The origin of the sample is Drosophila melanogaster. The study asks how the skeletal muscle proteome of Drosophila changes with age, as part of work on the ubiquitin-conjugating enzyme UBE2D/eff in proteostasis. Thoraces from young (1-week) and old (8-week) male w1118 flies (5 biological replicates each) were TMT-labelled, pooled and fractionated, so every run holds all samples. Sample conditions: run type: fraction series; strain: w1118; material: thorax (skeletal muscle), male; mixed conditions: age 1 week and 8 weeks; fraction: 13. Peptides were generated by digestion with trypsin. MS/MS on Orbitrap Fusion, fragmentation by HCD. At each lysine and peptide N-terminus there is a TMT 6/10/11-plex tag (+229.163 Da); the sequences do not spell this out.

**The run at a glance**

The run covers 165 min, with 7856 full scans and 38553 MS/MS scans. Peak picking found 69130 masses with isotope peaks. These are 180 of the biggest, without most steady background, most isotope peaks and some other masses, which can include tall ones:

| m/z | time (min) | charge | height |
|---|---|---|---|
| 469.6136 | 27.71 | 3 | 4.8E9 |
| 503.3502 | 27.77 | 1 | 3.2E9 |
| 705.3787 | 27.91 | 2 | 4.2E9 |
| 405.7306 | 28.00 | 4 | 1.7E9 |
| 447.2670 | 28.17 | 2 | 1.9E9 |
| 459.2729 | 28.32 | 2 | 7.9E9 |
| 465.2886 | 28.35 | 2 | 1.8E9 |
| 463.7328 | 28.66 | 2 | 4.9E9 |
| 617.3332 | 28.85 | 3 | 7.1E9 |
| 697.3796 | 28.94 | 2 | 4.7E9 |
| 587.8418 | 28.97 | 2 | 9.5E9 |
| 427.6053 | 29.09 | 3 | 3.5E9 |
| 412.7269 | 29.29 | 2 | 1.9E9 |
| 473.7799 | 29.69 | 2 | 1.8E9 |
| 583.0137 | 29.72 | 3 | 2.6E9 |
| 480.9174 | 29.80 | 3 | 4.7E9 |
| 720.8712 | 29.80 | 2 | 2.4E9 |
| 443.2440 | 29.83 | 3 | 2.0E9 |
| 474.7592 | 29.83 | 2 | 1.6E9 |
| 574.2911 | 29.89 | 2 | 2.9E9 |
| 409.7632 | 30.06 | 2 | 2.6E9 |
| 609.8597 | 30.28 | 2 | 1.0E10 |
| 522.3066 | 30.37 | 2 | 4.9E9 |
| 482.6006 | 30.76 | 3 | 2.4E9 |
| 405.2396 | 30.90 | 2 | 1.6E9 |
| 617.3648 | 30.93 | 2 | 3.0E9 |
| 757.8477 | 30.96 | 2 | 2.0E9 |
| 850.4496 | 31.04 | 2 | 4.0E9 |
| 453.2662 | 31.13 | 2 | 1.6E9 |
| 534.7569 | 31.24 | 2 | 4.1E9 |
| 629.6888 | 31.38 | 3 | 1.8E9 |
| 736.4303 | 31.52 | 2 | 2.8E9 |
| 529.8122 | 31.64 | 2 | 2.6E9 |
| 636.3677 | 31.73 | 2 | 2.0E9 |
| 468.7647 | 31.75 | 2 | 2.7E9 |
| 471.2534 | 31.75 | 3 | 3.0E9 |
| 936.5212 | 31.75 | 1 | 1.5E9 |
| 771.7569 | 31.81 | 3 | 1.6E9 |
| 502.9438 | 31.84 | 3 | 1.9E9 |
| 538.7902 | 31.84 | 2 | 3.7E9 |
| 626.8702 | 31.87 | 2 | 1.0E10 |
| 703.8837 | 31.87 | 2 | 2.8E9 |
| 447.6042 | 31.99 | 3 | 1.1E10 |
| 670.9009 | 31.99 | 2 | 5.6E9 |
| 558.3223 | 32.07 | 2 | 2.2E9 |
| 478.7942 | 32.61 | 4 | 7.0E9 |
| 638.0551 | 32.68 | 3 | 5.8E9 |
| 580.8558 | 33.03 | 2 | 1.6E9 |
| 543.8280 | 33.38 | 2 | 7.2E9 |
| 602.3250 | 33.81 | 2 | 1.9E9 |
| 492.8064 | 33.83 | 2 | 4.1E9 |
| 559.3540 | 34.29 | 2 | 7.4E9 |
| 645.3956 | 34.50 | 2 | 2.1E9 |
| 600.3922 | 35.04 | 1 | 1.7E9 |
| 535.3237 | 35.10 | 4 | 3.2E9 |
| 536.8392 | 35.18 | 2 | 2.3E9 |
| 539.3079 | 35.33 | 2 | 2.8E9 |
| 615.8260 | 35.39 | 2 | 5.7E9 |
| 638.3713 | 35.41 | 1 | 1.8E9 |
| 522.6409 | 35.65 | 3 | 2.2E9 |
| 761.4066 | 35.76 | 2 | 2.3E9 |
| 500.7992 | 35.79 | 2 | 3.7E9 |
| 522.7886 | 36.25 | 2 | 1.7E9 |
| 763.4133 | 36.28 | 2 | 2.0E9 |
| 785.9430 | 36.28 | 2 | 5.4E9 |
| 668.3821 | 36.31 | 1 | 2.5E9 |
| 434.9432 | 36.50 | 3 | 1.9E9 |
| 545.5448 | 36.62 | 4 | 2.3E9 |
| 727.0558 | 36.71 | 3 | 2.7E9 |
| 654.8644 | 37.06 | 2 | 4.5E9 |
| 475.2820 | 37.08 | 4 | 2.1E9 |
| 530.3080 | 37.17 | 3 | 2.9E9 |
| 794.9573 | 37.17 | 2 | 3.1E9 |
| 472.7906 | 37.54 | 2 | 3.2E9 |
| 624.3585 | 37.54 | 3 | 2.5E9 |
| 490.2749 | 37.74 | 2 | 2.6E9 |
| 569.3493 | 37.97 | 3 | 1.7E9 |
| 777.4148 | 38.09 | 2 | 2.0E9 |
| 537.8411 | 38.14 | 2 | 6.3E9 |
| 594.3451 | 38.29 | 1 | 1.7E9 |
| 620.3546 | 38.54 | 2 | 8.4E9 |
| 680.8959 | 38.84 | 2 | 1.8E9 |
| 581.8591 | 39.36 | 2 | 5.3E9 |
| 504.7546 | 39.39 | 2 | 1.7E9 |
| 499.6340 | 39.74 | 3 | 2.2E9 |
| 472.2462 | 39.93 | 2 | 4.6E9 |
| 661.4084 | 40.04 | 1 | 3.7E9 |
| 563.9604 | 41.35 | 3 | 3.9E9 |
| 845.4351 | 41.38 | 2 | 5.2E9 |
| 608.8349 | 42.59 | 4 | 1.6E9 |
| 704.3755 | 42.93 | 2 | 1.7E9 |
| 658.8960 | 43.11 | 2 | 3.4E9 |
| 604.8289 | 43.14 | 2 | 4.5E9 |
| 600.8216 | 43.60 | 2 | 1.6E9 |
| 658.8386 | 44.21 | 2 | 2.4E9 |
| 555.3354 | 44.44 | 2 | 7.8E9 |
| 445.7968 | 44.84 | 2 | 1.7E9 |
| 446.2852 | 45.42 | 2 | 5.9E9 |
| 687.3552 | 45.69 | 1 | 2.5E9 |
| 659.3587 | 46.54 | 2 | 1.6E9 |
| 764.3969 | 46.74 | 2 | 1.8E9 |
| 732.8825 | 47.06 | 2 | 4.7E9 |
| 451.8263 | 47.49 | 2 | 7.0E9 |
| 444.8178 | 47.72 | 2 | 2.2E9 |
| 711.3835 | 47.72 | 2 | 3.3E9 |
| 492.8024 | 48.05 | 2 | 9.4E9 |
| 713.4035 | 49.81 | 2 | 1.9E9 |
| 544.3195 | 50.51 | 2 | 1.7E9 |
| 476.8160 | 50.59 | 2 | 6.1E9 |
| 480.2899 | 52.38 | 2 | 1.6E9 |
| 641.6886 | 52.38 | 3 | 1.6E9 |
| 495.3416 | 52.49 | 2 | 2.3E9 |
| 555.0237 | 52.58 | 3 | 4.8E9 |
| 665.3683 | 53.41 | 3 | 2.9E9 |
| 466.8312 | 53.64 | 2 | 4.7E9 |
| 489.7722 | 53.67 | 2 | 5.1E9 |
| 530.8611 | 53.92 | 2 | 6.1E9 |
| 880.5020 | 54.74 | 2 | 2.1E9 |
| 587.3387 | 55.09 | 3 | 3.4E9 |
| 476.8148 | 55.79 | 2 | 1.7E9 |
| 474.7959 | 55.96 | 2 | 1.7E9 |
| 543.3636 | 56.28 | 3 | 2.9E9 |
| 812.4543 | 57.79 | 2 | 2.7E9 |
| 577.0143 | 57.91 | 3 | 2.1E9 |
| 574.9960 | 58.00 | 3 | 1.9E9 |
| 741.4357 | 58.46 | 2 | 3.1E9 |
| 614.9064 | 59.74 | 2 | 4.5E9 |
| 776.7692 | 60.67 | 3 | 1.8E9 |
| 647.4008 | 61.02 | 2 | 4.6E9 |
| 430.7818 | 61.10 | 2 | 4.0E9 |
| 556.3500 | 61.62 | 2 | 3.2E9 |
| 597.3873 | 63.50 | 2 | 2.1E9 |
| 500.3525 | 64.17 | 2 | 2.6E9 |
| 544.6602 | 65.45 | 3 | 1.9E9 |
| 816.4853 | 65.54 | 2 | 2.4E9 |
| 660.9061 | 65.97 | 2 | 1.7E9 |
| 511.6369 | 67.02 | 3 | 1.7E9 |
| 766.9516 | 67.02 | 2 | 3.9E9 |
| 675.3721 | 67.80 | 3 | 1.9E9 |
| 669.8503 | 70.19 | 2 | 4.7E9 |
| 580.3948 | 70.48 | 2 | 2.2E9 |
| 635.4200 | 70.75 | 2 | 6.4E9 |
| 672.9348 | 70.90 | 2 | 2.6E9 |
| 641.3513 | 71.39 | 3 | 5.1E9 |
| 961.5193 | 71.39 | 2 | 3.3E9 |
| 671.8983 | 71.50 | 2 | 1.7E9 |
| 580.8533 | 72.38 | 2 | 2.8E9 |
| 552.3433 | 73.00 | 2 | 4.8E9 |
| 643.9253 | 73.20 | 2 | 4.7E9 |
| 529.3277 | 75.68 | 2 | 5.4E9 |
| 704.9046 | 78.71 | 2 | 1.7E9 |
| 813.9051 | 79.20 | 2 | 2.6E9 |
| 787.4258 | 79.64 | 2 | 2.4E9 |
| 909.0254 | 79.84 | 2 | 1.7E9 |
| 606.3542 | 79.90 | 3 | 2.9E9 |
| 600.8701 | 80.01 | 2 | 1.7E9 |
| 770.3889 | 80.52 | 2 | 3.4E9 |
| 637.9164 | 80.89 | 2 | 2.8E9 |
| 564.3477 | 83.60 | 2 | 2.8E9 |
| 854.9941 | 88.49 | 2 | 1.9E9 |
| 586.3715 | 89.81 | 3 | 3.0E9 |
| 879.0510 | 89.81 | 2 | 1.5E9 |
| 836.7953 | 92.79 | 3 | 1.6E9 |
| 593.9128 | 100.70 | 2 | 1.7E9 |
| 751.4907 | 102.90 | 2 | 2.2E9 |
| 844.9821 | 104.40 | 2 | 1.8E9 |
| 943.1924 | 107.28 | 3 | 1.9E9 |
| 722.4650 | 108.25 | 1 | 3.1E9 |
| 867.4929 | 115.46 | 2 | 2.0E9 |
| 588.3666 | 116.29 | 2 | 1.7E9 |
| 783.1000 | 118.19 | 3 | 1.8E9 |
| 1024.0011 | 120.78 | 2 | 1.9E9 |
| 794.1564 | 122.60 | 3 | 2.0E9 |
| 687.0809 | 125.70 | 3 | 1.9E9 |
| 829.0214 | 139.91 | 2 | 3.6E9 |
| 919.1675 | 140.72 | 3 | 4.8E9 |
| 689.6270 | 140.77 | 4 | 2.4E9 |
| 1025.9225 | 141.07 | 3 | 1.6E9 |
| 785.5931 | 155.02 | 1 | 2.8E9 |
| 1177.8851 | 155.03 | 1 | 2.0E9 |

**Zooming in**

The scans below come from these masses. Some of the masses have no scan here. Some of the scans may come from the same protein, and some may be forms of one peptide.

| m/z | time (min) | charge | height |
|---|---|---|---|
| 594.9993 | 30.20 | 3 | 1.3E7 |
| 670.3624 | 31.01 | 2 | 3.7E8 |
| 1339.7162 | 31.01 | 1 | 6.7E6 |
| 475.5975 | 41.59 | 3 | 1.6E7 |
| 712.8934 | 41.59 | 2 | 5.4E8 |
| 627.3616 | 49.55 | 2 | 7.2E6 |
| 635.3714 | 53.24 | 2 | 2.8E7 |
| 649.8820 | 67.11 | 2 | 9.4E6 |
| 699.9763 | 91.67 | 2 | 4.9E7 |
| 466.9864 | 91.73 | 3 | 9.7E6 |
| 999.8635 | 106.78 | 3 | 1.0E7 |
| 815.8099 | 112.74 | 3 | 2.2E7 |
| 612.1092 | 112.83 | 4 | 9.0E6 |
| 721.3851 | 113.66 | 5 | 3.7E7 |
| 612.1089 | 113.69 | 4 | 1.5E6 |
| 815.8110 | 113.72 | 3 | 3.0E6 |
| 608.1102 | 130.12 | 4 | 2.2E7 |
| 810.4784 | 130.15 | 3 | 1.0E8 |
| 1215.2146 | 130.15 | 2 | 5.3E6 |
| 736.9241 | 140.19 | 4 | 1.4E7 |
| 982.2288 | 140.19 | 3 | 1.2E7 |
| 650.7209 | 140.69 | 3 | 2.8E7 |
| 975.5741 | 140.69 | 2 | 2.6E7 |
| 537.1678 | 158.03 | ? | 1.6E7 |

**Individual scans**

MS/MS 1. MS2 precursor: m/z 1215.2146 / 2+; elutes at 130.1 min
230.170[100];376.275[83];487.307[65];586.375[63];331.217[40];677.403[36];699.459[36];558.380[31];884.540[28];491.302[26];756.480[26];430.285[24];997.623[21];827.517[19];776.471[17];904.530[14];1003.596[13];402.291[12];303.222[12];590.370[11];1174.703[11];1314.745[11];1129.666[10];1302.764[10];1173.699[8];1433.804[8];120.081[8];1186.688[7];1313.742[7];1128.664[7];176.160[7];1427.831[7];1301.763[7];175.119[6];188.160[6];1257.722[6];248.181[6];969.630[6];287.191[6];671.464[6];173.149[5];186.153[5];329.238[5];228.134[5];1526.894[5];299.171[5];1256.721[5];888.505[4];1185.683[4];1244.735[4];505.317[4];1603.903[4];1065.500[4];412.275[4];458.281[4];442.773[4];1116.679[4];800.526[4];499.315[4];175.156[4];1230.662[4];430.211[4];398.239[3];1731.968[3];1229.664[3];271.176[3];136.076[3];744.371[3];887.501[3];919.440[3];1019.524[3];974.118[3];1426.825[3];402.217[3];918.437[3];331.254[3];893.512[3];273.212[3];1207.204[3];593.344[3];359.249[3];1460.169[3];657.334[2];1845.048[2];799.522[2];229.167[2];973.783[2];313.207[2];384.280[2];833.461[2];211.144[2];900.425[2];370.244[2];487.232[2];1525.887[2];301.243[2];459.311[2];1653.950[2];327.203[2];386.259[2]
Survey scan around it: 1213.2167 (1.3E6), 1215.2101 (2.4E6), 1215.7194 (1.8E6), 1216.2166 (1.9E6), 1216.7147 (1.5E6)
Leading candidate: TVGVLGAGLMGAGIVQVSVDK (confidence 0.99)
From: Trifunctional enzyme subunit alpha, mitochondrial (Mtpalpha, Q9V397)
Peak identities:
m/z 376.275: y1
m/z 491.302: y2
m/z 590.370: y3
m/z 677.403: y4
m/z 776.471: y5
m/z 904.530: y6
m/z 1003.596: y7
m/z 1116.679: y8
m/z 1173.699: y9
m/z 1244.735: y10
m/z 1301.763: y11
m/z 331.217: b1
m/z 430.285: b2
m/z 487.307: b3
m/z 586.375: b4
m/z 699.459: b5
m/z 756.480: b6
m/z 827.517: b7
m/z 884.540: b8
m/z 997.623: b9
m/z 1128.664: b10
m/z 1185.683: b11
m/z 1256.721: b12
m/z 1313.742: b13
m/z 1426.825: b14
m/z 1525.887: b15
m/z 1653.950: b16
m/z 359.249: y1-NH3
m/z 887.501: y6-NH3
m/z 412.275: b2-H2O
m/z 303.222: a1
m/z 402.291: a2
m/z 459.311: a3
m/z 558.380: a4
m/z 671.464: a5
m/z 799.522: a7
m/z 969.630: a9
m/z 228.134: internal VQ
m/z 299.171: internal LGAG
m/z 327.203: internal VQV
m/z 398.239: internal GIVQ
m/z 230.170: whole tag
m/z 1174.703: y9 M+1
m/z 1257.722: b12 M+1
m/z 1302.764: y11 M+1
m/z 1314.745: b13 M+1

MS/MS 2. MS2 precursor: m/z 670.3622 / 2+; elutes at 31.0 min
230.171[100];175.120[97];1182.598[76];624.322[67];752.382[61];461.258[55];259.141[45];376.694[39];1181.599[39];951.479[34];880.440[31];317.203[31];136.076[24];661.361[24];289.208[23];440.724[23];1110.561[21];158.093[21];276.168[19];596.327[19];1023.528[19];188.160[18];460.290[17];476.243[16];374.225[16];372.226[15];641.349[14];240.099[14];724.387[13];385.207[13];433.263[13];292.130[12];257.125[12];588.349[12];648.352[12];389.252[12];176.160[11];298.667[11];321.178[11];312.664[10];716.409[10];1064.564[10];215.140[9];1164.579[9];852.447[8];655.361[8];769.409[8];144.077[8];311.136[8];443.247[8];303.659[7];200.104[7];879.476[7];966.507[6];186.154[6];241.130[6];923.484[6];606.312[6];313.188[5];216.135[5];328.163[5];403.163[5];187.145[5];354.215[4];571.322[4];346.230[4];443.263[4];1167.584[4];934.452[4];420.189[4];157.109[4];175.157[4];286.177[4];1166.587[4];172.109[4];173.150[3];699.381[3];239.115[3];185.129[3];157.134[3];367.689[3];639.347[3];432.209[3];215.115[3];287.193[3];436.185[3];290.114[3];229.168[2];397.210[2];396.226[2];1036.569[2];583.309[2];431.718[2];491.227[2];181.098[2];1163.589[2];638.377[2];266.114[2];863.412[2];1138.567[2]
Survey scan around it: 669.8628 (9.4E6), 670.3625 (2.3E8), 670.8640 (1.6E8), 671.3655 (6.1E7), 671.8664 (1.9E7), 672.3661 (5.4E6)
Leading candidate: SGSYQQALTR (confidence 0.99)
From: Serpin, putative (Spn43Ab, Q9U5W8)
Peak identities:
m/z 175.120: y1
m/z 276.168: y2
m/z 389.252: y3
m/z 460.290: y4
m/z 588.349: y5
m/z 716.409: y6
m/z 879.476: y7
m/z 966.507: y8
m/z 1023.528: y9
m/z 317.203: b1
m/z 374.225: b2
m/z 461.258: b3
m/z 624.322: b4
m/z 752.382: b5
m/z 880.440: b6
m/z 951.479: b7
m/z 1064.564: b8
m/z 157.109: y1-H2O
m/z 158.093: y1-NH3
m/z 259.141: y2-NH3
m/z 372.226: y3-NH3
m/z 443.263: y4-NH3
m/z 571.322: y5-NH3
m/z 699.381: y6-NH3
m/z 443.247: b3-H2O
m/z 606.312: b4-H2O
m/z 863.412: b6-NH3
m/z 934.452: b7-NH3
m/z 289.208: a1
m/z 346.230: a2
m/z 433.263: a3
m/z 596.327: a4
m/z 724.387: a5
m/z 852.447: a6
m/z 923.484: a7
m/z 1036.569: a8
m/z 661.361: precursor-H2O++
m/z 157.134: internal AL-CO
m/z 172.109: internal QA-CO
m/z 185.129: internal AL
m/z 187.145: internal LT-CO
m/z 200.104: internal QA
m/z 215.140: internal LT
m/z 257.125: internal QQ
m/z 286.177: internal ALT
m/z 292.130: internal YQ
m/z 313.188: internal QAL
m/z 328.163: internal QQA
m/z 420.189: internal YQQ
m/z 436.185: internal GSYQ
m/z 491.227: internal YQQA
m/z 136.076: imm Y
m/z 230.171: whole tag

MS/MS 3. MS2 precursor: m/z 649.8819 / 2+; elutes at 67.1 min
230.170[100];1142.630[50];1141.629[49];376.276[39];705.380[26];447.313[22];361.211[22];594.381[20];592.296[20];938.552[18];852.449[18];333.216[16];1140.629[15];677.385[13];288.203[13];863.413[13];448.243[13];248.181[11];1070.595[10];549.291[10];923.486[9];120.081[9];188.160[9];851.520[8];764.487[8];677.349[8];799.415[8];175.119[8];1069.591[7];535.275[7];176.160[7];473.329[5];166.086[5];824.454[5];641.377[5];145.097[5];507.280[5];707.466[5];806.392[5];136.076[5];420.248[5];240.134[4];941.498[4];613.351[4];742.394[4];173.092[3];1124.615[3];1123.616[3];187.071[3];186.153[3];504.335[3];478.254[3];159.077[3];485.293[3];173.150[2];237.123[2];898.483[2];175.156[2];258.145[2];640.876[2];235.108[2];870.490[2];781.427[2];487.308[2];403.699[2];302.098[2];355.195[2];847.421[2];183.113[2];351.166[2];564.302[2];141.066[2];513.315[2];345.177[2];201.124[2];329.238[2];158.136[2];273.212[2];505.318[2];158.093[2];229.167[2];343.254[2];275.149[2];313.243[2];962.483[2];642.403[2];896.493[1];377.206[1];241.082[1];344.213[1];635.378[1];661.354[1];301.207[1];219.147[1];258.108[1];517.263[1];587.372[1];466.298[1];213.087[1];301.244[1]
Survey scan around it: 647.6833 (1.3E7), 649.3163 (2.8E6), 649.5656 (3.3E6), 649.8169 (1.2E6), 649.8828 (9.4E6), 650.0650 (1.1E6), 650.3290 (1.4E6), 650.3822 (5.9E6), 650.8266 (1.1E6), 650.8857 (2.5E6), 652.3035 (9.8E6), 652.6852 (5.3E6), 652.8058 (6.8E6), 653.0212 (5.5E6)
Leading candidate: MSSGLFAK (confidence 0.99)
From: Serine protease inhibitor 77Ba (Spn77Ba, Q0E8C8)
Peak identities:
m/z 376.276: y1
m/z 447.313: y2
m/z 594.381: y3
m/z 707.466: y4
m/z 764.487: y5
m/z 851.520: y6
m/z 938.552: y7
m/z 361.211: b1
m/z 448.243: b2
m/z 535.275: b3
m/z 592.296: b4
m/z 705.380: b5
m/z 852.449: b6
m/z 923.486: b7
m/z 517.263: b3-H2O
m/z 333.216: a1
m/z 420.248: a2
m/z 507.280: a3
m/z 564.302: a4
m/z 677.385: a5
m/z 824.454: a6
m/z 640.876: precursor-H2O++
m/z 240.134: internal SGL-H2O
m/z 258.145: internal SGL
m/z 345.177: internal SSGL
m/z 120.081: imm F
m/z 230.170: whole tag

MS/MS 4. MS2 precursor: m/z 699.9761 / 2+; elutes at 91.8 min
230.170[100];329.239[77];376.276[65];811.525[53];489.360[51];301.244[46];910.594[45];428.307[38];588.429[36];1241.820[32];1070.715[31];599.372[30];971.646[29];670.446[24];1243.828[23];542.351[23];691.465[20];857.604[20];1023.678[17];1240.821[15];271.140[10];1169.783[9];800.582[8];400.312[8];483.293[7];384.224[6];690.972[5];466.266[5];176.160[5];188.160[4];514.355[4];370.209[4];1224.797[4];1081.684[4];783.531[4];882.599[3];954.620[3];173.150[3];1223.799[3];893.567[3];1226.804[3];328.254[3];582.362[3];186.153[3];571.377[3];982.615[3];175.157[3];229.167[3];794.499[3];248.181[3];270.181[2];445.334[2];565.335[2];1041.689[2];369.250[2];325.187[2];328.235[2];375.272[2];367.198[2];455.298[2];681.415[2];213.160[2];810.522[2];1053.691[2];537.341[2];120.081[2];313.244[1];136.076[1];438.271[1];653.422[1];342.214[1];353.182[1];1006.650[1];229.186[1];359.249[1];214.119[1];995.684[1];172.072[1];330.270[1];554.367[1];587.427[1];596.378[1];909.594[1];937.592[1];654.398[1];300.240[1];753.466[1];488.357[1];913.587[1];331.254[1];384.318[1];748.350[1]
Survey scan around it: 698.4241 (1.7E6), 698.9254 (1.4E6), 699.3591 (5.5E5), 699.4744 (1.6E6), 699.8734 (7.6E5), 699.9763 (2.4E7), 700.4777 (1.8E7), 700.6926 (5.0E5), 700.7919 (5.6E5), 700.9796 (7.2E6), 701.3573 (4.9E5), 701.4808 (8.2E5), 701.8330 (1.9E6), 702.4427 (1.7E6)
Leading candidate: VVNGVLVIK (confidence 0.99)
From: Trifunctional enzyme subunit alpha, mitochondrial (Mtpalpha, Q9V397)
Peak identities:
m/z 376.276: y1
m/z 489.360: y2
m/z 588.429: y3
m/z 800.582: y5
m/z 857.604: y6
m/z 971.646: y7
m/z 1070.715: y8
m/z 329.239: b1
m/z 428.307: b2
m/z 542.351: b3
m/z 599.372: b4
m/z 811.525: b6
m/z 910.594: b7
m/z 1023.678: b8
m/z 359.249: y1-NH3
m/z 954.620: y7-NH3
m/z 1053.691: y8-NH3
m/z 681.415: b5-NH3
m/z 794.499: b6-NH3
m/z 893.567: b7-NH3
m/z 1006.650: b8-NH3
m/z 301.244: a1
m/z 400.312: a2
m/z 514.355: a3
m/z 571.377: a4
m/z 783.531: a6
m/z 882.599: a7
m/z 995.684: a8
m/z 690.972: precursor-H2O++
m/z 691.465: precursor-NH3++
m/z 172.072: internal NG
m/z 213.160: internal VL
m/z 214.119: internal VN
m/z 270.181: internal GVL
m/z 271.140: internal VNG
m/z 369.250: internal GVLV
m/z 370.209: internal VNGV
m/z 384.224: internal NGVL
m/z 230.170: whole tag

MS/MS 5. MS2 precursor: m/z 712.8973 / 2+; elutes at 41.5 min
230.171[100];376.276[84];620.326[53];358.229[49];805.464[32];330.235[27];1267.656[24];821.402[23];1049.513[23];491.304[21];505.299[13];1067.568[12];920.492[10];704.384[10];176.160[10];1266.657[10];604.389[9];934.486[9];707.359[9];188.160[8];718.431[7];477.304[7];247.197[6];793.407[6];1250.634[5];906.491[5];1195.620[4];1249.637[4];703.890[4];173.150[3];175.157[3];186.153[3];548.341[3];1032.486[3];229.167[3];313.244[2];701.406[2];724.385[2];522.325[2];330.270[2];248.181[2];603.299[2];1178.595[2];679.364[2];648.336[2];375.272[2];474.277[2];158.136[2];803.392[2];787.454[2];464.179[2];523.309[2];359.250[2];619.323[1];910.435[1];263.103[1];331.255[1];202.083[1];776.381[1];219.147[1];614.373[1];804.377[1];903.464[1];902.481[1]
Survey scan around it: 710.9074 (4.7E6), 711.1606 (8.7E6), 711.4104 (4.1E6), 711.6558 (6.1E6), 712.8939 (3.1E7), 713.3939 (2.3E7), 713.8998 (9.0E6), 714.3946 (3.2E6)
Leading candidate: QFDSNIDK (confidence 0.90)
From: Serpin, putative (Spn43Ab, Q9U5W8)
Peak identities:
m/z 376.276: y1
m/z 491.304: y2
m/z 604.389: y3
m/z 718.431: y4
m/z 805.464: y5
m/z 920.492: y6
m/z 1067.568: y7
m/z 358.229: b1
m/z 505.299: b2
m/z 620.326: b3
m/z 707.359: b4
m/z 821.402: b5
m/z 934.486: b6
m/z 1049.513: b7
m/z 359.250: y1-NH3
m/z 474.277: y2-NH3
m/z 701.406: y4-NH3
m/z 787.454: y5-H2O
m/z 902.481: y6-H2O
m/z 903.464: y6-NH3
m/z 603.299: b3-NH3
m/z 803.392: b5-H2O
m/z 804.377: b5-NH3
m/z 1032.486: b7-NH3
m/z 330.235: a1
m/z 477.304: a2
m/z 679.364: a4
m/z 793.407: a5
m/z 906.491: a6
m/z 703.890: precursor-H2O++
m/z 704.384: precursor-NH3++
m/z 202.083: internal SN
m/z 263.103: internal FD
m/z 464.179: internal FDSN
m/z 230.171: whole tag

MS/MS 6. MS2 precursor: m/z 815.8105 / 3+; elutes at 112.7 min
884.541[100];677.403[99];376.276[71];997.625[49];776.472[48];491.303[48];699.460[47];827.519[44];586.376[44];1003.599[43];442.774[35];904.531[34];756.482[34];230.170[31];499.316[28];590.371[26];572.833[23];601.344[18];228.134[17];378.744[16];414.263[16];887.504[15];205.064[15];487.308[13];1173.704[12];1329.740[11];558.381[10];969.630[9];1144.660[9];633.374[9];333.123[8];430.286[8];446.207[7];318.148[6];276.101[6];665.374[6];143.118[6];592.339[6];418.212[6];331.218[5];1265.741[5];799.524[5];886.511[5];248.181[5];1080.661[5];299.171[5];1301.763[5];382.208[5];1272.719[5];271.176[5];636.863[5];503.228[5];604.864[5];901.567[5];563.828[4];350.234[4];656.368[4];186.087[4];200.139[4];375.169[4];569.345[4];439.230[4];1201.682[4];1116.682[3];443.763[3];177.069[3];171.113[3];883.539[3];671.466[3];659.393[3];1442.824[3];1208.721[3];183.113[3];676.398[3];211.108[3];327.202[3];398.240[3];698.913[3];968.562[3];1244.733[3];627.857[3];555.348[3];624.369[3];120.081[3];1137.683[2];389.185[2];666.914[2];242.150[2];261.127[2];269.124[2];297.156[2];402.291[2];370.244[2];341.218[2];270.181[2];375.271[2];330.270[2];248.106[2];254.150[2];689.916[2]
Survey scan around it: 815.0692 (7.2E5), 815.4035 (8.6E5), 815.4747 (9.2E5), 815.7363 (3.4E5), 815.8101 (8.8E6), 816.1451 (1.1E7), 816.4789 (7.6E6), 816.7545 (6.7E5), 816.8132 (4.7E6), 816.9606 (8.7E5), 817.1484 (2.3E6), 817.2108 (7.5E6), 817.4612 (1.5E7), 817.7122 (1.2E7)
Against scan 1, this peptide measures about 16.00 Da heavier. Shared peaks include that scan's y4, y5, y6, y7, y8, y9, y10 and y11. Shifted by that mass: scan 1's b10 to 1144.660, b11 to 1201.682, b12 to 1272.719, b13 to 1329.740, b14 to 1442.824.
Leading candidate: TVGVLGAGLM(+15.99)GAGIVQVSVDK (confidence 0.99)
From: Trifunctional enzyme subunit alpha, mitochondrial (Mtpalpha, Q9V397)
Peak identities:
m/z 376.276: y1
m/z 491.303: y2
m/z 590.371: y3
m/z 677.403: y4
m/z 776.472: y5
m/z 904.531: y6
m/z 1003.599: y7
m/z 1116.682: y8
m/z 1173.704: y9
m/z 1244.733: y10
m/z 1301.763: y11
m/z 331.218: b1
m/z 430.286: b2
m/z 487.308: b3
m/z 586.376: b4
m/z 699.460: b5
m/z 756.482: b6
m/z 827.519: b7
m/z 884.541: b8
m/z 997.625: b9
m/z 1144.660: b10
m/z 1201.682: b11
m/z 1272.719: b12
m/z 1329.740: b13
m/z 1442.824: b14
m/z 659.393: y4-H2O
m/z 886.511: y6-H2O
m/z 887.504: y6-NH3
m/z 443.763: y6-H2O++
m/z 1080.661: b10-CH4SO
m/z 1137.683: b11-CH4SO
m/z 1208.721: b12-CH4SO
m/z 1265.741: b13-CH4SO
m/z 402.291: a2
m/z 558.381: a4
m/z 671.466: a5
m/z 799.524: a7
m/z 969.630: a9
m/z 143.118: internal LG-CO
m/z 171.113: internal LG
m/z 177.069: internal M(+15.99)G-CO
m/z 186.087: internal GAG
m/z 200.139: internal VQ-CO
m/z 205.064: internal M(+15.99)G
m/z 228.134: internal VQ
m/z 242.150: internal LGA
m/z 261.127: internal LM(+15.99)
m/z 270.181: internal GVL
m/z 276.101: internal M(+15.99)GA
m/z 299.171: internal LGAG
m/z 318.148: internal GLM(+15.99)
m/z 327.202: internal VQV
m/z 333.123: internal M(+15.99)GAG
m/z 341.218: internal IVQ
m/z 375.169: internal GLM(+15.99)G
m/z 389.185: internal AGLM(+15.99)
m/z 398.240: internal GIVQ
m/z 230.170: whole tag

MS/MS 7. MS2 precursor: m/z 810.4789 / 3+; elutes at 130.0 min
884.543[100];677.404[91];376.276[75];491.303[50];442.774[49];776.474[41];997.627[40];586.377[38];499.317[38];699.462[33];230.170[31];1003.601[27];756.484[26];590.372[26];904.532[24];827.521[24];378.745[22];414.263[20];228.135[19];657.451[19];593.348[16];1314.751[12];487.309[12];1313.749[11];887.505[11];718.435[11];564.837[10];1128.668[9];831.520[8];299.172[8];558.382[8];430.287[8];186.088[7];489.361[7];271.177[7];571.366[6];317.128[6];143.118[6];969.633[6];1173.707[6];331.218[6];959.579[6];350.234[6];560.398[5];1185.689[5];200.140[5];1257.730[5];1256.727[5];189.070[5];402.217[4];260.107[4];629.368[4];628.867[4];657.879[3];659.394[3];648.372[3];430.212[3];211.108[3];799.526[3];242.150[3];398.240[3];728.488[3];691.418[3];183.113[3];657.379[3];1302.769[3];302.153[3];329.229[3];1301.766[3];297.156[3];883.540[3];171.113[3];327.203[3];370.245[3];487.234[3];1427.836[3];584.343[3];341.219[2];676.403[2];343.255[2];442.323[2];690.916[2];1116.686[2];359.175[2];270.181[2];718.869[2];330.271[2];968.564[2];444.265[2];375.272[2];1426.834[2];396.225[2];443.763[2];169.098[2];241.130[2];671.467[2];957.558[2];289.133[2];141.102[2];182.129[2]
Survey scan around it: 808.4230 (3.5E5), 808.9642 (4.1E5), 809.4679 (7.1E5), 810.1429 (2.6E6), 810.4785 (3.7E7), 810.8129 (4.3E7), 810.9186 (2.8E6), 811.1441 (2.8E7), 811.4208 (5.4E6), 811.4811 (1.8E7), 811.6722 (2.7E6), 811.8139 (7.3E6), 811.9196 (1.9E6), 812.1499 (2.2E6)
The same neutral mass as scan 1, in a different charge state and at about the same time. Recurring here: that scan's y3, y4, y5, y6, y7, y8, y9 and y11.
Leading candidate: TVGVLGAGLMGAGIVQVSVDK (confidence 0.99)
From: Trifunctional enzyme subunit alpha, mitochondrial (Mtpalpha, Q9V397)
Peak identities:
m/z 376.276: y1
m/z 491.303: y2
m/z 590.372: y3
m/z 677.404: y4
m/z 776.474: y5
m/z 904.532: y6
m/z 1003.601: y7
m/z 1116.686: y8
m/z 1173.707: y9
m/z 1301.766: y11
m/z 331.218: b1
m/z 430.287: b2
m/z 487.309: b3
m/z 586.377: b4
m/z 699.462: b5
m/z 756.484: b6
m/z 827.521: b7
m/z 884.543: b8
m/z 997.627: b9
m/z 1128.668: b10
m/z 1185.689: b11
m/z 1256.727: b12
m/z 1313.749: b13
m/z 1426.834: b14
m/z 659.394: y4-H2O
m/z 887.505: y6-NH3
m/z 443.763: y6-H2O++
m/z 558.382: a4
m/z 671.467: a5
m/z 728.488: a6
m/z 799.526: a7
m/z 969.633: a9
m/z 143.118: internal LG-CO
m/z 171.113: internal LG
m/z 186.088: internal GAG
m/z 189.070: internal MG
m/z 200.140: internal VQ-CO
m/z 228.135: internal VQ
m/z 242.150: internal LGA
m/z 260.107: internal MGA
m/z 270.181: internal GVL
m/z 299.172: internal LGAG
m/z 302.153: internal GLM
m/z 317.128: internal MGAG
m/z 327.203: internal VQV
m/z 341.219: internal IVQ
m/z 359.175: internal GLMG
m/z 398.240: internal GIVQ
m/z 230.170: whole tag
m/z 444.265: y6-H2O++ M+1
m/z 1257.730: b12 M+1
m/z 1302.769: y11 M+1
m/z 1314.751: b13 M+1
m/z 1427.836: b14 M+1

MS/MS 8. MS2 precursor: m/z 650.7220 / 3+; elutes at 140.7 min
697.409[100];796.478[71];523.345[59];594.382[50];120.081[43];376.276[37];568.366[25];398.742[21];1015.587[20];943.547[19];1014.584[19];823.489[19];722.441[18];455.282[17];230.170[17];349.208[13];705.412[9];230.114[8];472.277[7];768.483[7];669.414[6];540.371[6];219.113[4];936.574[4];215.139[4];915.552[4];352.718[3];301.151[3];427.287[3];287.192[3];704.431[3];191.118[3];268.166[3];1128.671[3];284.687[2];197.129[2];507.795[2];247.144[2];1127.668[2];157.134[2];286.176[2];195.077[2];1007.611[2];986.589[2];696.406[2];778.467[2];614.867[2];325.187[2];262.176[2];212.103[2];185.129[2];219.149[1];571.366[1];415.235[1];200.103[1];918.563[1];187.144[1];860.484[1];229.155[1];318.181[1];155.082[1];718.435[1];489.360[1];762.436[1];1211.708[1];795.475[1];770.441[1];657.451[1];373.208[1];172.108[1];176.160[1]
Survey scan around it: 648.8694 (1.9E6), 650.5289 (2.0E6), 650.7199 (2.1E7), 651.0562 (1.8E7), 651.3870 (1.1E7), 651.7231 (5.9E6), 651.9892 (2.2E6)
Leading candidate: GPAIEVFALTQAFK (confidence 0.99)
From: Aspartate aminotransferase, cytoplasmic (Got1, Q8IHB4)
Peak identities:
m/z 376.276: y1
m/z 523.345: y2
m/z 262.176: y2++
m/z 594.382: y3
m/z 722.441: y4
m/z 823.489: y5
m/z 936.574: y6
m/z 1007.611: y7
m/z 287.192: b1
m/z 455.282: b3
m/z 568.366: b4
m/z 697.409: b5
m/z 796.478: b6
m/z 943.547: b7
m/z 1014.584: b8
m/z 1127.668: b9
m/z 704.431: y4-H2O
m/z 705.412: y4-NH3
m/z 918.563: y6-H2O
m/z 778.467: b6-H2O
m/z 427.287: a3
m/z 540.371: a4
m/z 669.414: a5
m/z 768.483: a6
m/z 915.552: a7
m/z 986.589: a8
m/z 157.134: internal AI-CO
m/z 172.108: internal QA-CO
m/z 185.129: internal AI
m/z 187.144: internal LT-CO
m/z 191.118: internal FA-CO
m/z 197.129: internal LT-H2O
m/z 200.103: internal QA
m/z 212.103: internal TQ-H2O
m/z 215.139: internal LT
m/z 219.113: internal FA
m/z 219.149: internal VF-CO
m/z 230.114: internal TQ
m/z 247.144: internal VF
m/z 268.166: internal ALT-H2O
m/z 286.176: internal ALT
m/z 301.151: internal TQA
m/z 318.181: internal VFA
m/z 120.081: imm F
m/z 230.170: whole tag
m/z 1015.587: b8 M+1
m/z 1128.671: b9 M+1

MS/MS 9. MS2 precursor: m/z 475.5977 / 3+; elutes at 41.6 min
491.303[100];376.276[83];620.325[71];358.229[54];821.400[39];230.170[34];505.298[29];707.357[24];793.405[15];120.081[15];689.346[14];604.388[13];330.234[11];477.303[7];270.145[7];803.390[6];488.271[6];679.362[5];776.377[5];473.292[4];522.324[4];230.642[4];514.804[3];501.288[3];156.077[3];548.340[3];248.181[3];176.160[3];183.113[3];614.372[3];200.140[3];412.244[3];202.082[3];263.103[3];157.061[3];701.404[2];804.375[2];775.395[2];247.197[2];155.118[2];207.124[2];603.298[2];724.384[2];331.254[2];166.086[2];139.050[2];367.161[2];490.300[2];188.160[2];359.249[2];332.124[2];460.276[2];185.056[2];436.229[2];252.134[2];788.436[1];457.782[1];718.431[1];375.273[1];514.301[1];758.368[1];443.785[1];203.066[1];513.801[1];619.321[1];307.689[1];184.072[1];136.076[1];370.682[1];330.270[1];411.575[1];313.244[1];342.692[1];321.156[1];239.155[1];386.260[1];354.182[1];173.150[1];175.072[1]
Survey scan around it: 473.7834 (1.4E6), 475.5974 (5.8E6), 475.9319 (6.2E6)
Same neutral mass as scan 5, at another charge and at about the same time. The peaks in common include scan 5's b2, b3, b4, b5, y1, y2, y3 and y4.
Leading candidate: QFDSNIDK (confidence 0.99)
From: Serpin, putative (Spn43Ab, Q9U5W8)
Peak identities:
m/z 376.276: y1
m/z 491.303: y2
m/z 604.388: y3
m/z 718.431: y4
m/z 358.229: b1
m/z 505.298: b2
m/z 620.325: b3
m/z 707.357: b4
m/z 821.400: b5
m/z 359.249: y1-NH3
m/z 473.292: y2-H2O
m/z 701.404: y4-NH3
m/z 788.436: y5-NH3
m/z 488.271: b2-NH3
m/z 603.298: b3-NH3
m/z 689.346: b4-H2O
m/z 803.390: b5-H2O
m/z 804.375: b5-NH3
m/z 330.234: a1
m/z 477.303: a2
m/z 679.362: a4
m/z 793.405: a5
m/z 175.072: internal DS-CO
m/z 184.072: internal SN-H2O
m/z 185.056: internal DS-H2O
m/z 202.082: internal SN
m/z 203.066: internal DS
m/z 263.103: internal FD
m/z 120.081: imm F
m/z 230.170: whole tag

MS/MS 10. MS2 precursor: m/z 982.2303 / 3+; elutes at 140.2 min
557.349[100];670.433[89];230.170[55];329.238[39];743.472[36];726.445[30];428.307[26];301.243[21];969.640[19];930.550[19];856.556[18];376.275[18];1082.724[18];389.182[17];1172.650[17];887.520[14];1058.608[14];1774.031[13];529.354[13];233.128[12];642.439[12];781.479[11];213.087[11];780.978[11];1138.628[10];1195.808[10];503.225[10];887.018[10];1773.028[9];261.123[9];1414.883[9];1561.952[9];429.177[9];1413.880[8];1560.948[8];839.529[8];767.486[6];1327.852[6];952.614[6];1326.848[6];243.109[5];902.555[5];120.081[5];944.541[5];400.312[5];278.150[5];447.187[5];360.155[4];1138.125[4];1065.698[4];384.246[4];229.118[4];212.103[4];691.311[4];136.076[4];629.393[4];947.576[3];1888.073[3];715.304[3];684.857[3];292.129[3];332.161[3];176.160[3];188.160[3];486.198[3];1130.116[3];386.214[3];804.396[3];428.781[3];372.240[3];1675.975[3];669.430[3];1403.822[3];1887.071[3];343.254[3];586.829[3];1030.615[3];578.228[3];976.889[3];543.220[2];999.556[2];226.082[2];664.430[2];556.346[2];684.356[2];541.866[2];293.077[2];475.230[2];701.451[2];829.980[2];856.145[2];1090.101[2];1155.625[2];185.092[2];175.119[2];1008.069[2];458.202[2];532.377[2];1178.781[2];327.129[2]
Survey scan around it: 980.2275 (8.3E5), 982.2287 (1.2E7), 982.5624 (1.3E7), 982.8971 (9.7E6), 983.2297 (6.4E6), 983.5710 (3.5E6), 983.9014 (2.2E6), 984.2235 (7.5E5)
Leading candidate: VVELPYQNPDFSMLLLLPNRK (confidence 0.99)
From: Serpin, putative (Spn43Ab, Q9U5W8)
Peak identities:
m/z 376.275: y1
m/z 532.377: y2
m/z 743.472: y4
m/z 372.240: y4++
m/z 856.556: y5
m/z 428.781: y5++
m/z 969.640: y6
m/z 1082.724: y7
m/z 541.866: y7++
m/z 1195.808: y8
m/z 1326.848: y9
m/z 1413.880: y10
m/z 1560.948: y11
m/z 780.978: y11++
m/z 1675.975: y12
m/z 1773.028: y13
m/z 887.018: y13++
m/z 1887.071: y14
m/z 1008.069: y15++
m/z 1138.125: y17++
m/z 329.238: b1
m/z 428.307: b2
m/z 557.349: b3
m/z 670.433: b4
m/z 767.486: b5
m/z 930.550: b6
m/z 1058.608: b7
m/z 1172.650: b8
m/z 629.393: y3-NH3
m/z 726.445: y4-NH3
m/z 839.529: y5-NH3
m/z 952.614: y6-NH3
m/z 1065.698: y7-NH3
m/z 1178.781: y8-NH3
m/z 829.980: y12-NH3++
m/z 999.556: y15-NH3++
m/z 1155.625: b8-NH3
m/z 301.243: a1
m/z 400.312: a2
m/z 529.354: a3
m/z 642.439: a4
m/z 902.555: a6
m/z 1030.615: a7
m/z 185.092: internal PD-CO
m/z 212.103: internal NP
m/z 213.087: internal PD
m/z 229.118: internal VE
m/z 233.128: internal PY-CO
m/z 243.109: internal QN
m/z 261.123: internal PY
m/z 292.129: internal YQ
m/z 327.129: internal NPD
m/z 332.161: internal SML
m/z 360.155: internal PDF
m/z 389.182: internal PYQ
m/z 447.187: internal PDFS
m/z 503.225: internal PYQN
m/z 578.228: internal PDFSM
m/z 691.311: internal PDFSML
m/z 715.304: internal PYQNPD
m/z 120.081: imm F
m/z 136.076: imm Y
m/z 230.170: whole tag
m/z 781.479: y11++ M+1
m/z 887.520: y13++ M+1
m/z 1138.628: y17++ M+1
m/z 1327.852: y9 M+1
m/z 1414.883: y10 M+1
m/z 1561.952: y11 M+1
m/z 1774.031: y13 M+1
m/z 1888.073: y14 M+1

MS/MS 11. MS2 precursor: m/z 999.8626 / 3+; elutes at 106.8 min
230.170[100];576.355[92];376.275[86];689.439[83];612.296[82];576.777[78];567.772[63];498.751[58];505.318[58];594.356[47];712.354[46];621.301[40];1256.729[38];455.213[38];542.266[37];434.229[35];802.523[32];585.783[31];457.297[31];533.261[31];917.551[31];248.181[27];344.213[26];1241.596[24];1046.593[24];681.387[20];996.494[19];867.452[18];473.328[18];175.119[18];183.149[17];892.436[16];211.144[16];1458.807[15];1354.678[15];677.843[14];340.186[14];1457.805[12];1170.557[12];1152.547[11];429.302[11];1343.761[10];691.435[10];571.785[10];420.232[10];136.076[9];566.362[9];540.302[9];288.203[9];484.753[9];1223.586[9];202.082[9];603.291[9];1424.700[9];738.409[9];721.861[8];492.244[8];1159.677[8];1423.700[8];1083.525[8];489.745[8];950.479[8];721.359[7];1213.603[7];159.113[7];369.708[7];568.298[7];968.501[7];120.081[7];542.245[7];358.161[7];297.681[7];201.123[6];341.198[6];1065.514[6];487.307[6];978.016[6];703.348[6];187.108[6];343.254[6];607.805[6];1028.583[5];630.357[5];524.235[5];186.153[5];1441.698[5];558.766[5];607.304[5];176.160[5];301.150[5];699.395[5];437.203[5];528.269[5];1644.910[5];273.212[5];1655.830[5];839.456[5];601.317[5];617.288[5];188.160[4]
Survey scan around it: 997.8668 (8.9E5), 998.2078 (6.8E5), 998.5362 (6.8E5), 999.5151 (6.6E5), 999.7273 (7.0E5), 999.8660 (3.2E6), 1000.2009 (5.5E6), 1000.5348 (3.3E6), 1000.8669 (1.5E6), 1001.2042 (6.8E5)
Leading candidate: NIHSGEESSAISVNSPLEDILAEK (confidence 0.99)
From: Inositol 1,4,5-trisphosphate receptor (Itpr, P29993)
Peak identities:
m/z 376.275: y1
m/z 505.318: y2
m/z 576.355: y3
m/z 689.439: y4
m/z 802.523: y5
m/z 917.551: y6
m/z 1046.593: y7
m/z 1159.677: y8
m/z 1256.729: y9
m/z 1343.761: y10
m/z 1457.805: y11
m/z 344.213: b1
m/z 457.297: b2
m/z 594.356: b3
m/z 297.681: b3++
m/z 681.387: b4
m/z 341.198: b4++
m/z 738.409: b5
m/z 369.708: b5++
m/z 867.452: b6
m/z 434.229: b6++
m/z 996.494: b7
m/z 498.751: b7++
m/z 1083.525: b8
m/z 542.266: b8++
m/z 1170.557: b9
m/z 585.783: b9++
m/z 1241.596: b10
m/z 621.301: b10++
m/z 1354.678: b11
m/z 677.843: b11++
m/z 721.359: b12++
m/z 487.307: y2-H2O
m/z 1028.583: y7-H2O
m/z 489.745: b7-H2O++
m/z 1065.514: b8-H2O
m/z 533.261: b8-H2O++
m/z 1152.547: b9-H2O
m/z 576.777: b9-H2O++
m/z 1223.586: b10-H2O
m/z 612.296: b10-H2O++
m/z 1423.700: b12-H2O
m/z 712.354: b12-H2O++
m/z 429.302: a2
m/z 566.362: a3
m/z 839.456: a6
m/z 968.501: a7
m/z 1213.603: a10
m/z 159.113: internal SV-CO
m/z 183.149: internal PL-CO
m/z 187.108: internal SV
m/z 201.123: internal IS
m/z 202.082: internal NS
m/z 211.144: internal PL
m/z 301.150: internal SVN
m/z 340.186: internal PLE
m/z 358.161: internal LED
m/z 455.213: internal PLED
m/z 568.298: internal PLEDI
m/z 230.170: whole tag
m/z 721.861: b12++ M+1
m/z 1424.700: b12-H2O M+1
m/z 1458.807: y11 M+1

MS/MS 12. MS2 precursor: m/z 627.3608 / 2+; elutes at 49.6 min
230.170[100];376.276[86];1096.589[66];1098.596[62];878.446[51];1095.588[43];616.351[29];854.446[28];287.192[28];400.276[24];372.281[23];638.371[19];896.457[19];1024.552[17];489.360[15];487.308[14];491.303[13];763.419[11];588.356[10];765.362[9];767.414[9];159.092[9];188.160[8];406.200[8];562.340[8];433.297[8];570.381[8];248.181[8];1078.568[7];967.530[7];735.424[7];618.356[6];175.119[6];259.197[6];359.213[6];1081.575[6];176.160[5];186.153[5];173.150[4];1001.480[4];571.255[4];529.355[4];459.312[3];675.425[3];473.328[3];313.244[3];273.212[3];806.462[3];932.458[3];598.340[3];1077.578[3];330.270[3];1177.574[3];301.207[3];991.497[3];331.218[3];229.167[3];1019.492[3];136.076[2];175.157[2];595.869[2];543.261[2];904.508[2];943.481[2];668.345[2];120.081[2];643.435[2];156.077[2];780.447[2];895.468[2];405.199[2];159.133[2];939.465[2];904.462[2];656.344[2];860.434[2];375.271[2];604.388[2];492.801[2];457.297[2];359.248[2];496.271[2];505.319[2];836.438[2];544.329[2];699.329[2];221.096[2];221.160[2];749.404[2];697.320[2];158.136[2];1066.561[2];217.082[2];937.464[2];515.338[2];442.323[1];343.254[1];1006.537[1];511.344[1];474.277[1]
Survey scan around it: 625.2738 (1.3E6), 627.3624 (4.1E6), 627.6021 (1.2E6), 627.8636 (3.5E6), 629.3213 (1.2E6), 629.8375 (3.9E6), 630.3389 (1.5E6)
Leading candidate: GISEFDK (confidence 0.99)
From: Tyrosine-protein phosphatase 10D (Ptp10D, P35992)
Peak identities:
m/z 376.276: y1
m/z 491.303: y2
m/z 638.371: y3
m/z 767.414: y4
m/z 854.446: y5
m/z 967.530: y6
m/z 287.192: b1
m/z 400.276: b2
m/z 487.308: b3
m/z 616.351: b4
m/z 763.419: b5
m/z 878.446: b6
m/z 359.248: y1-NH3
m/z 474.277: y2-NH3
m/z 749.404: y4-H2O
m/z 836.438: y5-H2O
m/z 598.340: b4-H2O
m/z 860.434: b6-H2O
m/z 259.197: a1
m/z 372.281: a2
m/z 459.312: a3
m/z 588.356: a4
m/z 735.424: a5
m/z 618.356: precursor-H2O++
m/z 120.081: imm F
m/z 230.170: whole tag

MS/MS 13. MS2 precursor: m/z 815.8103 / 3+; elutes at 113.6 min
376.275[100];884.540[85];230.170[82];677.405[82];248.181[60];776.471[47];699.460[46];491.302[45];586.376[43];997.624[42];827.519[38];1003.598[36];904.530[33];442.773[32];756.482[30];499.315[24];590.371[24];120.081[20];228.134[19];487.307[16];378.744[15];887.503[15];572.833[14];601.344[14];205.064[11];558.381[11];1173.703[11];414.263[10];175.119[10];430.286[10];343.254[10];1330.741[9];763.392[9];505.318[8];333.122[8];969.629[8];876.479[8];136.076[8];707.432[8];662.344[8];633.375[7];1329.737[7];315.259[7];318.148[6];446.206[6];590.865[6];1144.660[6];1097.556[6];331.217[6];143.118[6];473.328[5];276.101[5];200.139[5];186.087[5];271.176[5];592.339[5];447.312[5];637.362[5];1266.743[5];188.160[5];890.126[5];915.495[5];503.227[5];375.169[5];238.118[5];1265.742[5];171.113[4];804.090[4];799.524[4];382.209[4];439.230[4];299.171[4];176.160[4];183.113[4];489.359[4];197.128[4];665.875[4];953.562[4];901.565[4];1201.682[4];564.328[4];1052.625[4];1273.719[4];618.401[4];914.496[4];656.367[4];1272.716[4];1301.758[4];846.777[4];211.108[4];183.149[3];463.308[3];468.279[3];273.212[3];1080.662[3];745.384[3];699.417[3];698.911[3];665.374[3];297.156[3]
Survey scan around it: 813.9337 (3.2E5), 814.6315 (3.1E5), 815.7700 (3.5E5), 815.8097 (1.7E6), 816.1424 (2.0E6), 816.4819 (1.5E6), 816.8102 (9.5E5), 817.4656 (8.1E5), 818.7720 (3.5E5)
The same precursor as scan 6. The peaks in common include scan 6's y2, y3, y4, y5, y6, y7, y9 and y11.
Leading candidate: TVGVLGAGLM(+15.99)GAGIVQVSVDK (confidence 0.99)
From: Trifunctional enzyme subunit alpha, mitochondrial (Mtpalpha, Q9V397)
Peak identities:
m/z 376.275: y1
m/z 491.302: y2
m/z 590.371: y3
m/z 677.405: y4
m/z 776.471: y5
m/z 904.530: y6
m/z 1003.598: y7
m/z 1173.703: y9
m/z 1301.758: y11
m/z 331.217: b1
m/z 430.286: b2
m/z 487.307: b3
m/z 586.376: b4
m/z 699.460: b5
m/z 756.482: b6
m/z 827.519: b7
m/z 884.540: b8
m/z 997.624: b9
m/z 1144.660: b10
m/z 1201.682: b11
m/z 1272.716: b12
m/z 1329.737: b13
m/z 887.503: y6-NH3
m/z 1080.662: b10-CH4SO
m/z 1265.742: b13-CH4SO
m/z 558.381: a4
m/z 799.524: a7
m/z 969.629: a9
m/z 143.118: internal LG-CO
m/z 171.113: internal LG
m/z 186.087: internal GAG
m/z 200.139: internal VQ-CO
m/z 205.064: internal M(+15.99)G
m/z 228.134: internal VQ
m/z 276.101: internal M(+15.99)GA
m/z 299.171: internal LGAG
m/z 318.148: internal GLM(+15.99)
m/z 333.122: internal M(+15.99)GAG
m/z 375.169: internal GLM(+15.99)G
m/z 230.170: whole tag
m/z 1266.743: b13-CH4SO M+1
m/z 1273.719: b12 M+1
m/z 1330.741: b13 M+1

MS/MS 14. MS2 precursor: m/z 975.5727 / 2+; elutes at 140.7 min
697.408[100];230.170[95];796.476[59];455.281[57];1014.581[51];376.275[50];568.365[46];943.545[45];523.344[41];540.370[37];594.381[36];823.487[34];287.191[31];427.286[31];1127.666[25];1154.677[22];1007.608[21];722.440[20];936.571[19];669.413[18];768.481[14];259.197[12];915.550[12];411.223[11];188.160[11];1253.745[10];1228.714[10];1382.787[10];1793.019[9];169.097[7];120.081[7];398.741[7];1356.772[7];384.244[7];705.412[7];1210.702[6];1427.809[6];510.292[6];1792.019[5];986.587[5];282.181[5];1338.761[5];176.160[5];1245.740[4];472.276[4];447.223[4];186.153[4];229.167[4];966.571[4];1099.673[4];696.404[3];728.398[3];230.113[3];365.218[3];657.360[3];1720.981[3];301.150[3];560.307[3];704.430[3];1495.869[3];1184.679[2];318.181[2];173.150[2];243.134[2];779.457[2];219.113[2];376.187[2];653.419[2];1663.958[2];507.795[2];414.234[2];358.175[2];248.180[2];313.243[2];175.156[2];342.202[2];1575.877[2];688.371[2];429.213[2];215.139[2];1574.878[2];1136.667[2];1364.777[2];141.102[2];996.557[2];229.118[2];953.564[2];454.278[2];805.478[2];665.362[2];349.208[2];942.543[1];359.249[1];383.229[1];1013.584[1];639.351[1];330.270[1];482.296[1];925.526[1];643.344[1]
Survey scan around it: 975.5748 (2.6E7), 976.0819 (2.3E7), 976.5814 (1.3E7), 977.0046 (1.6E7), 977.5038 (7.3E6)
The same neutral mass as scan 8, at another charge and at about the same time. Shared peaks include that scan's b9, y1, y2, y3, y4, y5, y6 and y7.
Leading candidate: GPAIEVFALTQAFK (confidence 0.99)
From: Aspartate aminotransferase, cytoplasmic (Got1, Q8IHB4)
Peak identities:
m/z 376.275: y1
m/z 523.344: y2
m/z 594.381: y3
m/z 722.440: y4
m/z 823.487: y5
m/z 936.571: y6
m/z 1007.608: y7
m/z 1154.677: y8
m/z 1253.745: y9
m/z 1382.787: y10
m/z 1495.869: y11
m/z 1663.958: y13
m/z 287.191: b1
m/z 384.244: b2
m/z 455.281: b3
m/z 568.365: b4
m/z 697.408: b5
m/z 796.476: b6
m/z 943.545: b7
m/z 1014.581: b8
m/z 1127.666: b9
m/z 1228.714: b10
m/z 1356.772: b11
m/z 1427.809: b12
m/z 1574.878: b13
m/z 359.249: y1-NH3
m/z 704.430: y4-H2O
m/z 705.412: y4-NH3
m/z 805.478: y5-H2O
m/z 1136.667: y8-H2O
m/z 1364.777: y10-H2O
m/z 925.526: b7-H2O
m/z 1210.702: b10-H2O
m/z 1338.761: b11-H2O
m/z 259.197: a1
m/z 427.286: a3
m/z 540.370: a4
m/z 669.413: a5
m/z 768.481: a6
m/z 915.550: a7
m/z 986.587: a8
m/z 1099.673: a9
m/z 966.571: precursor-H2O++
m/z 141.102: internal PA-CO
m/z 169.097: internal PA
m/z 215.139: internal LT
m/z 219.113: internal FA
m/z 229.118: internal EV
m/z 230.113: internal TQ
m/z 243.134: internal IE
m/z 282.181: internal PAI
m/z 301.150: internal TQA
m/z 318.181: internal VFA
m/z 342.202: internal IEV
m/z 358.175: internal EVF-H2O
m/z 376.187: internal EVF
m/z 411.223: internal PAIE
m/z 414.234: internal ALTQ
m/z 447.223: internal EVFA
m/z 510.292: internal PAIEV
m/z 657.360: internal PAIEVF
m/z 120.081: imm F
m/z 230.170: whole tag
m/z 1575.877: b13 M+1

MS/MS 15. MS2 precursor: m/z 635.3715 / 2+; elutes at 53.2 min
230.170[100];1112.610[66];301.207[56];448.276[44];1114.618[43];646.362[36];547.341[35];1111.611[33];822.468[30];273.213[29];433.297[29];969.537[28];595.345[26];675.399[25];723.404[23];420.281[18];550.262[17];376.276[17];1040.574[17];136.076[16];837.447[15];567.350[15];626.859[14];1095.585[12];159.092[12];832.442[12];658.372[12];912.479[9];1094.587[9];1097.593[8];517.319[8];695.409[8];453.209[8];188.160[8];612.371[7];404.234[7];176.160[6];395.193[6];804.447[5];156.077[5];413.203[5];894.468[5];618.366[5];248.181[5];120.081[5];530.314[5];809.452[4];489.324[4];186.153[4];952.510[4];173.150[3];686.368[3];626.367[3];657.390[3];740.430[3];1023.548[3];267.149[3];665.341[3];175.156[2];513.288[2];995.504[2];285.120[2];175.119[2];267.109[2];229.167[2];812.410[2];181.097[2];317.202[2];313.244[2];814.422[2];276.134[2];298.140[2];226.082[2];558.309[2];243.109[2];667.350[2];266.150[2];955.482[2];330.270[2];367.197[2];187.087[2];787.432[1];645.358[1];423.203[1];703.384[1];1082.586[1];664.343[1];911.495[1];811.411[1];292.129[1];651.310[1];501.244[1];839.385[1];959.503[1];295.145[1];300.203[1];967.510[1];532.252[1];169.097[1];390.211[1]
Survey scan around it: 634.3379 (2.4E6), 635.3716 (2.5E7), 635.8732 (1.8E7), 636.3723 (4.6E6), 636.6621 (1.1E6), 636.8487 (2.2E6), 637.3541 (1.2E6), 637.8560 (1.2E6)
Leading candidate: AFFQNGK (confidence 0.99)
From: GM02445p (Dmel\CG11679, Q9VXQ8)
Peak identities:
m/z 376.276: y1
m/z 433.297: y2
m/z 547.341: y3
m/z 675.399: y4
m/z 822.468: y5
m/z 969.537: y6
m/z 301.207: b1
m/z 448.276: b2
m/z 595.345: b3
m/z 723.404: b4
m/z 837.447: b5
m/z 894.468: b6
m/z 530.314: y3-NH3
m/z 657.390: y4-H2O
m/z 658.372: y4-NH3
m/z 952.510: y6-NH3
m/z 273.213: a1
m/z 420.281: a2
m/z 567.350: a3
m/z 695.409: a4
m/z 809.452: a5
m/z 626.367: precursor-H2O++
m/z 626.859: precursor-NH3++
m/z 243.109: internal QN
m/z 267.149: internal FF-CO
m/z 276.134: internal FQ
m/z 295.145: internal FF
m/z 423.203: internal FFQ
m/z 120.081: imm F
m/z 230.170: whole tag

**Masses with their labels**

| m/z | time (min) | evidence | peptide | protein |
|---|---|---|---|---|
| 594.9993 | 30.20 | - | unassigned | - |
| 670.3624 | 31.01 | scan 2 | SGSYQQALTR | Spn43Ab |
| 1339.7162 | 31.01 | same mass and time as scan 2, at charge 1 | SGSYQQALTR | Spn43Ab |
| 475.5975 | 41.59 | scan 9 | QFDSNIDK | Spn43Ab |
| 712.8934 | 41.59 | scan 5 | QFDSNIDK | Spn43Ab |
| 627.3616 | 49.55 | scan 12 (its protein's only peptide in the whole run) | GISEFDK | Ptp10D (rests on one peptide) |
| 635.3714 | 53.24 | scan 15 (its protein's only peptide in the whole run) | AFFQNGK | GM02445p (Q9VXQ8) (rests on one peptide) |
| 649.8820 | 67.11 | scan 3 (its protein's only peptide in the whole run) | MSSGLFAK | Spn77Ba (rests on one peptide) |
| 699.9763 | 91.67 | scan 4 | VVNGVLVIK | Mtpalpha |
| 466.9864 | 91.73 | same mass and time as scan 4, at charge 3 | VVNGVLVIK | Mtpalpha |
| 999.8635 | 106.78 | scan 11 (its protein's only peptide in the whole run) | NIHSGEESSAISVNSPLEDILAEK | Itpr (rests on one peptide) |
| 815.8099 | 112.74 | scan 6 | TVGVLGAGLM(+15.99)GAGIVQVSVDK | Mtpalpha |
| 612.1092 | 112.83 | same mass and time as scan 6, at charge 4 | TVGVLGAGLM(+15.99)GAGIVQVSVDK | Mtpalpha |
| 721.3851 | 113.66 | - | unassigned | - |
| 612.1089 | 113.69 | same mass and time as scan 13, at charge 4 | TVGVLGAGLM(+15.99)GAGIVQVSVDK | Mtpalpha |
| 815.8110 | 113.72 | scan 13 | TVGVLGAGLM(+15.99)GAGIVQVSVDK | Mtpalpha |
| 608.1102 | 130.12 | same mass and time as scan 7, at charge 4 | TVGVLGAGLMGAGIVQVSVDK | Mtpalpha |
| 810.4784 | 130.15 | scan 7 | TVGVLGAGLMGAGIVQVSVDK | Mtpalpha |
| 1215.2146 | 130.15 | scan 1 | TVGVLGAGLMGAGIVQVSVDK | Mtpalpha |
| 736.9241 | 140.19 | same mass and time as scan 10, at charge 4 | VVELPYQNPDFSMLLLLPNRK | Spn43Ab |
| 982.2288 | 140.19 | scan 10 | VVELPYQNPDFSMLLLLPNRK | Spn43Ab |
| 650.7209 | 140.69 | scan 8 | GPAIEVFALTQAFK | Got1 |
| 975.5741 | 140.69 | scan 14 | GPAIEVFALTQAFK | Got1 |
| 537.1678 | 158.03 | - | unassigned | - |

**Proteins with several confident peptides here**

- Scans 1, 4, 6, 7 and 13: 2 peptides of Trifunctional enzyme subunit alpha, mitochondrial (Mtpalpha, Q9V397). These scans cover residues 56-64 and 375-395 of its 783 residues.
- Scans 2, 5, 9 and 10: 3 peptides of Serpin, putative (Spn43Ab, Q9U5W8). These scans cover residues 93-102, 131-138 and 237-257 of its 393 residues.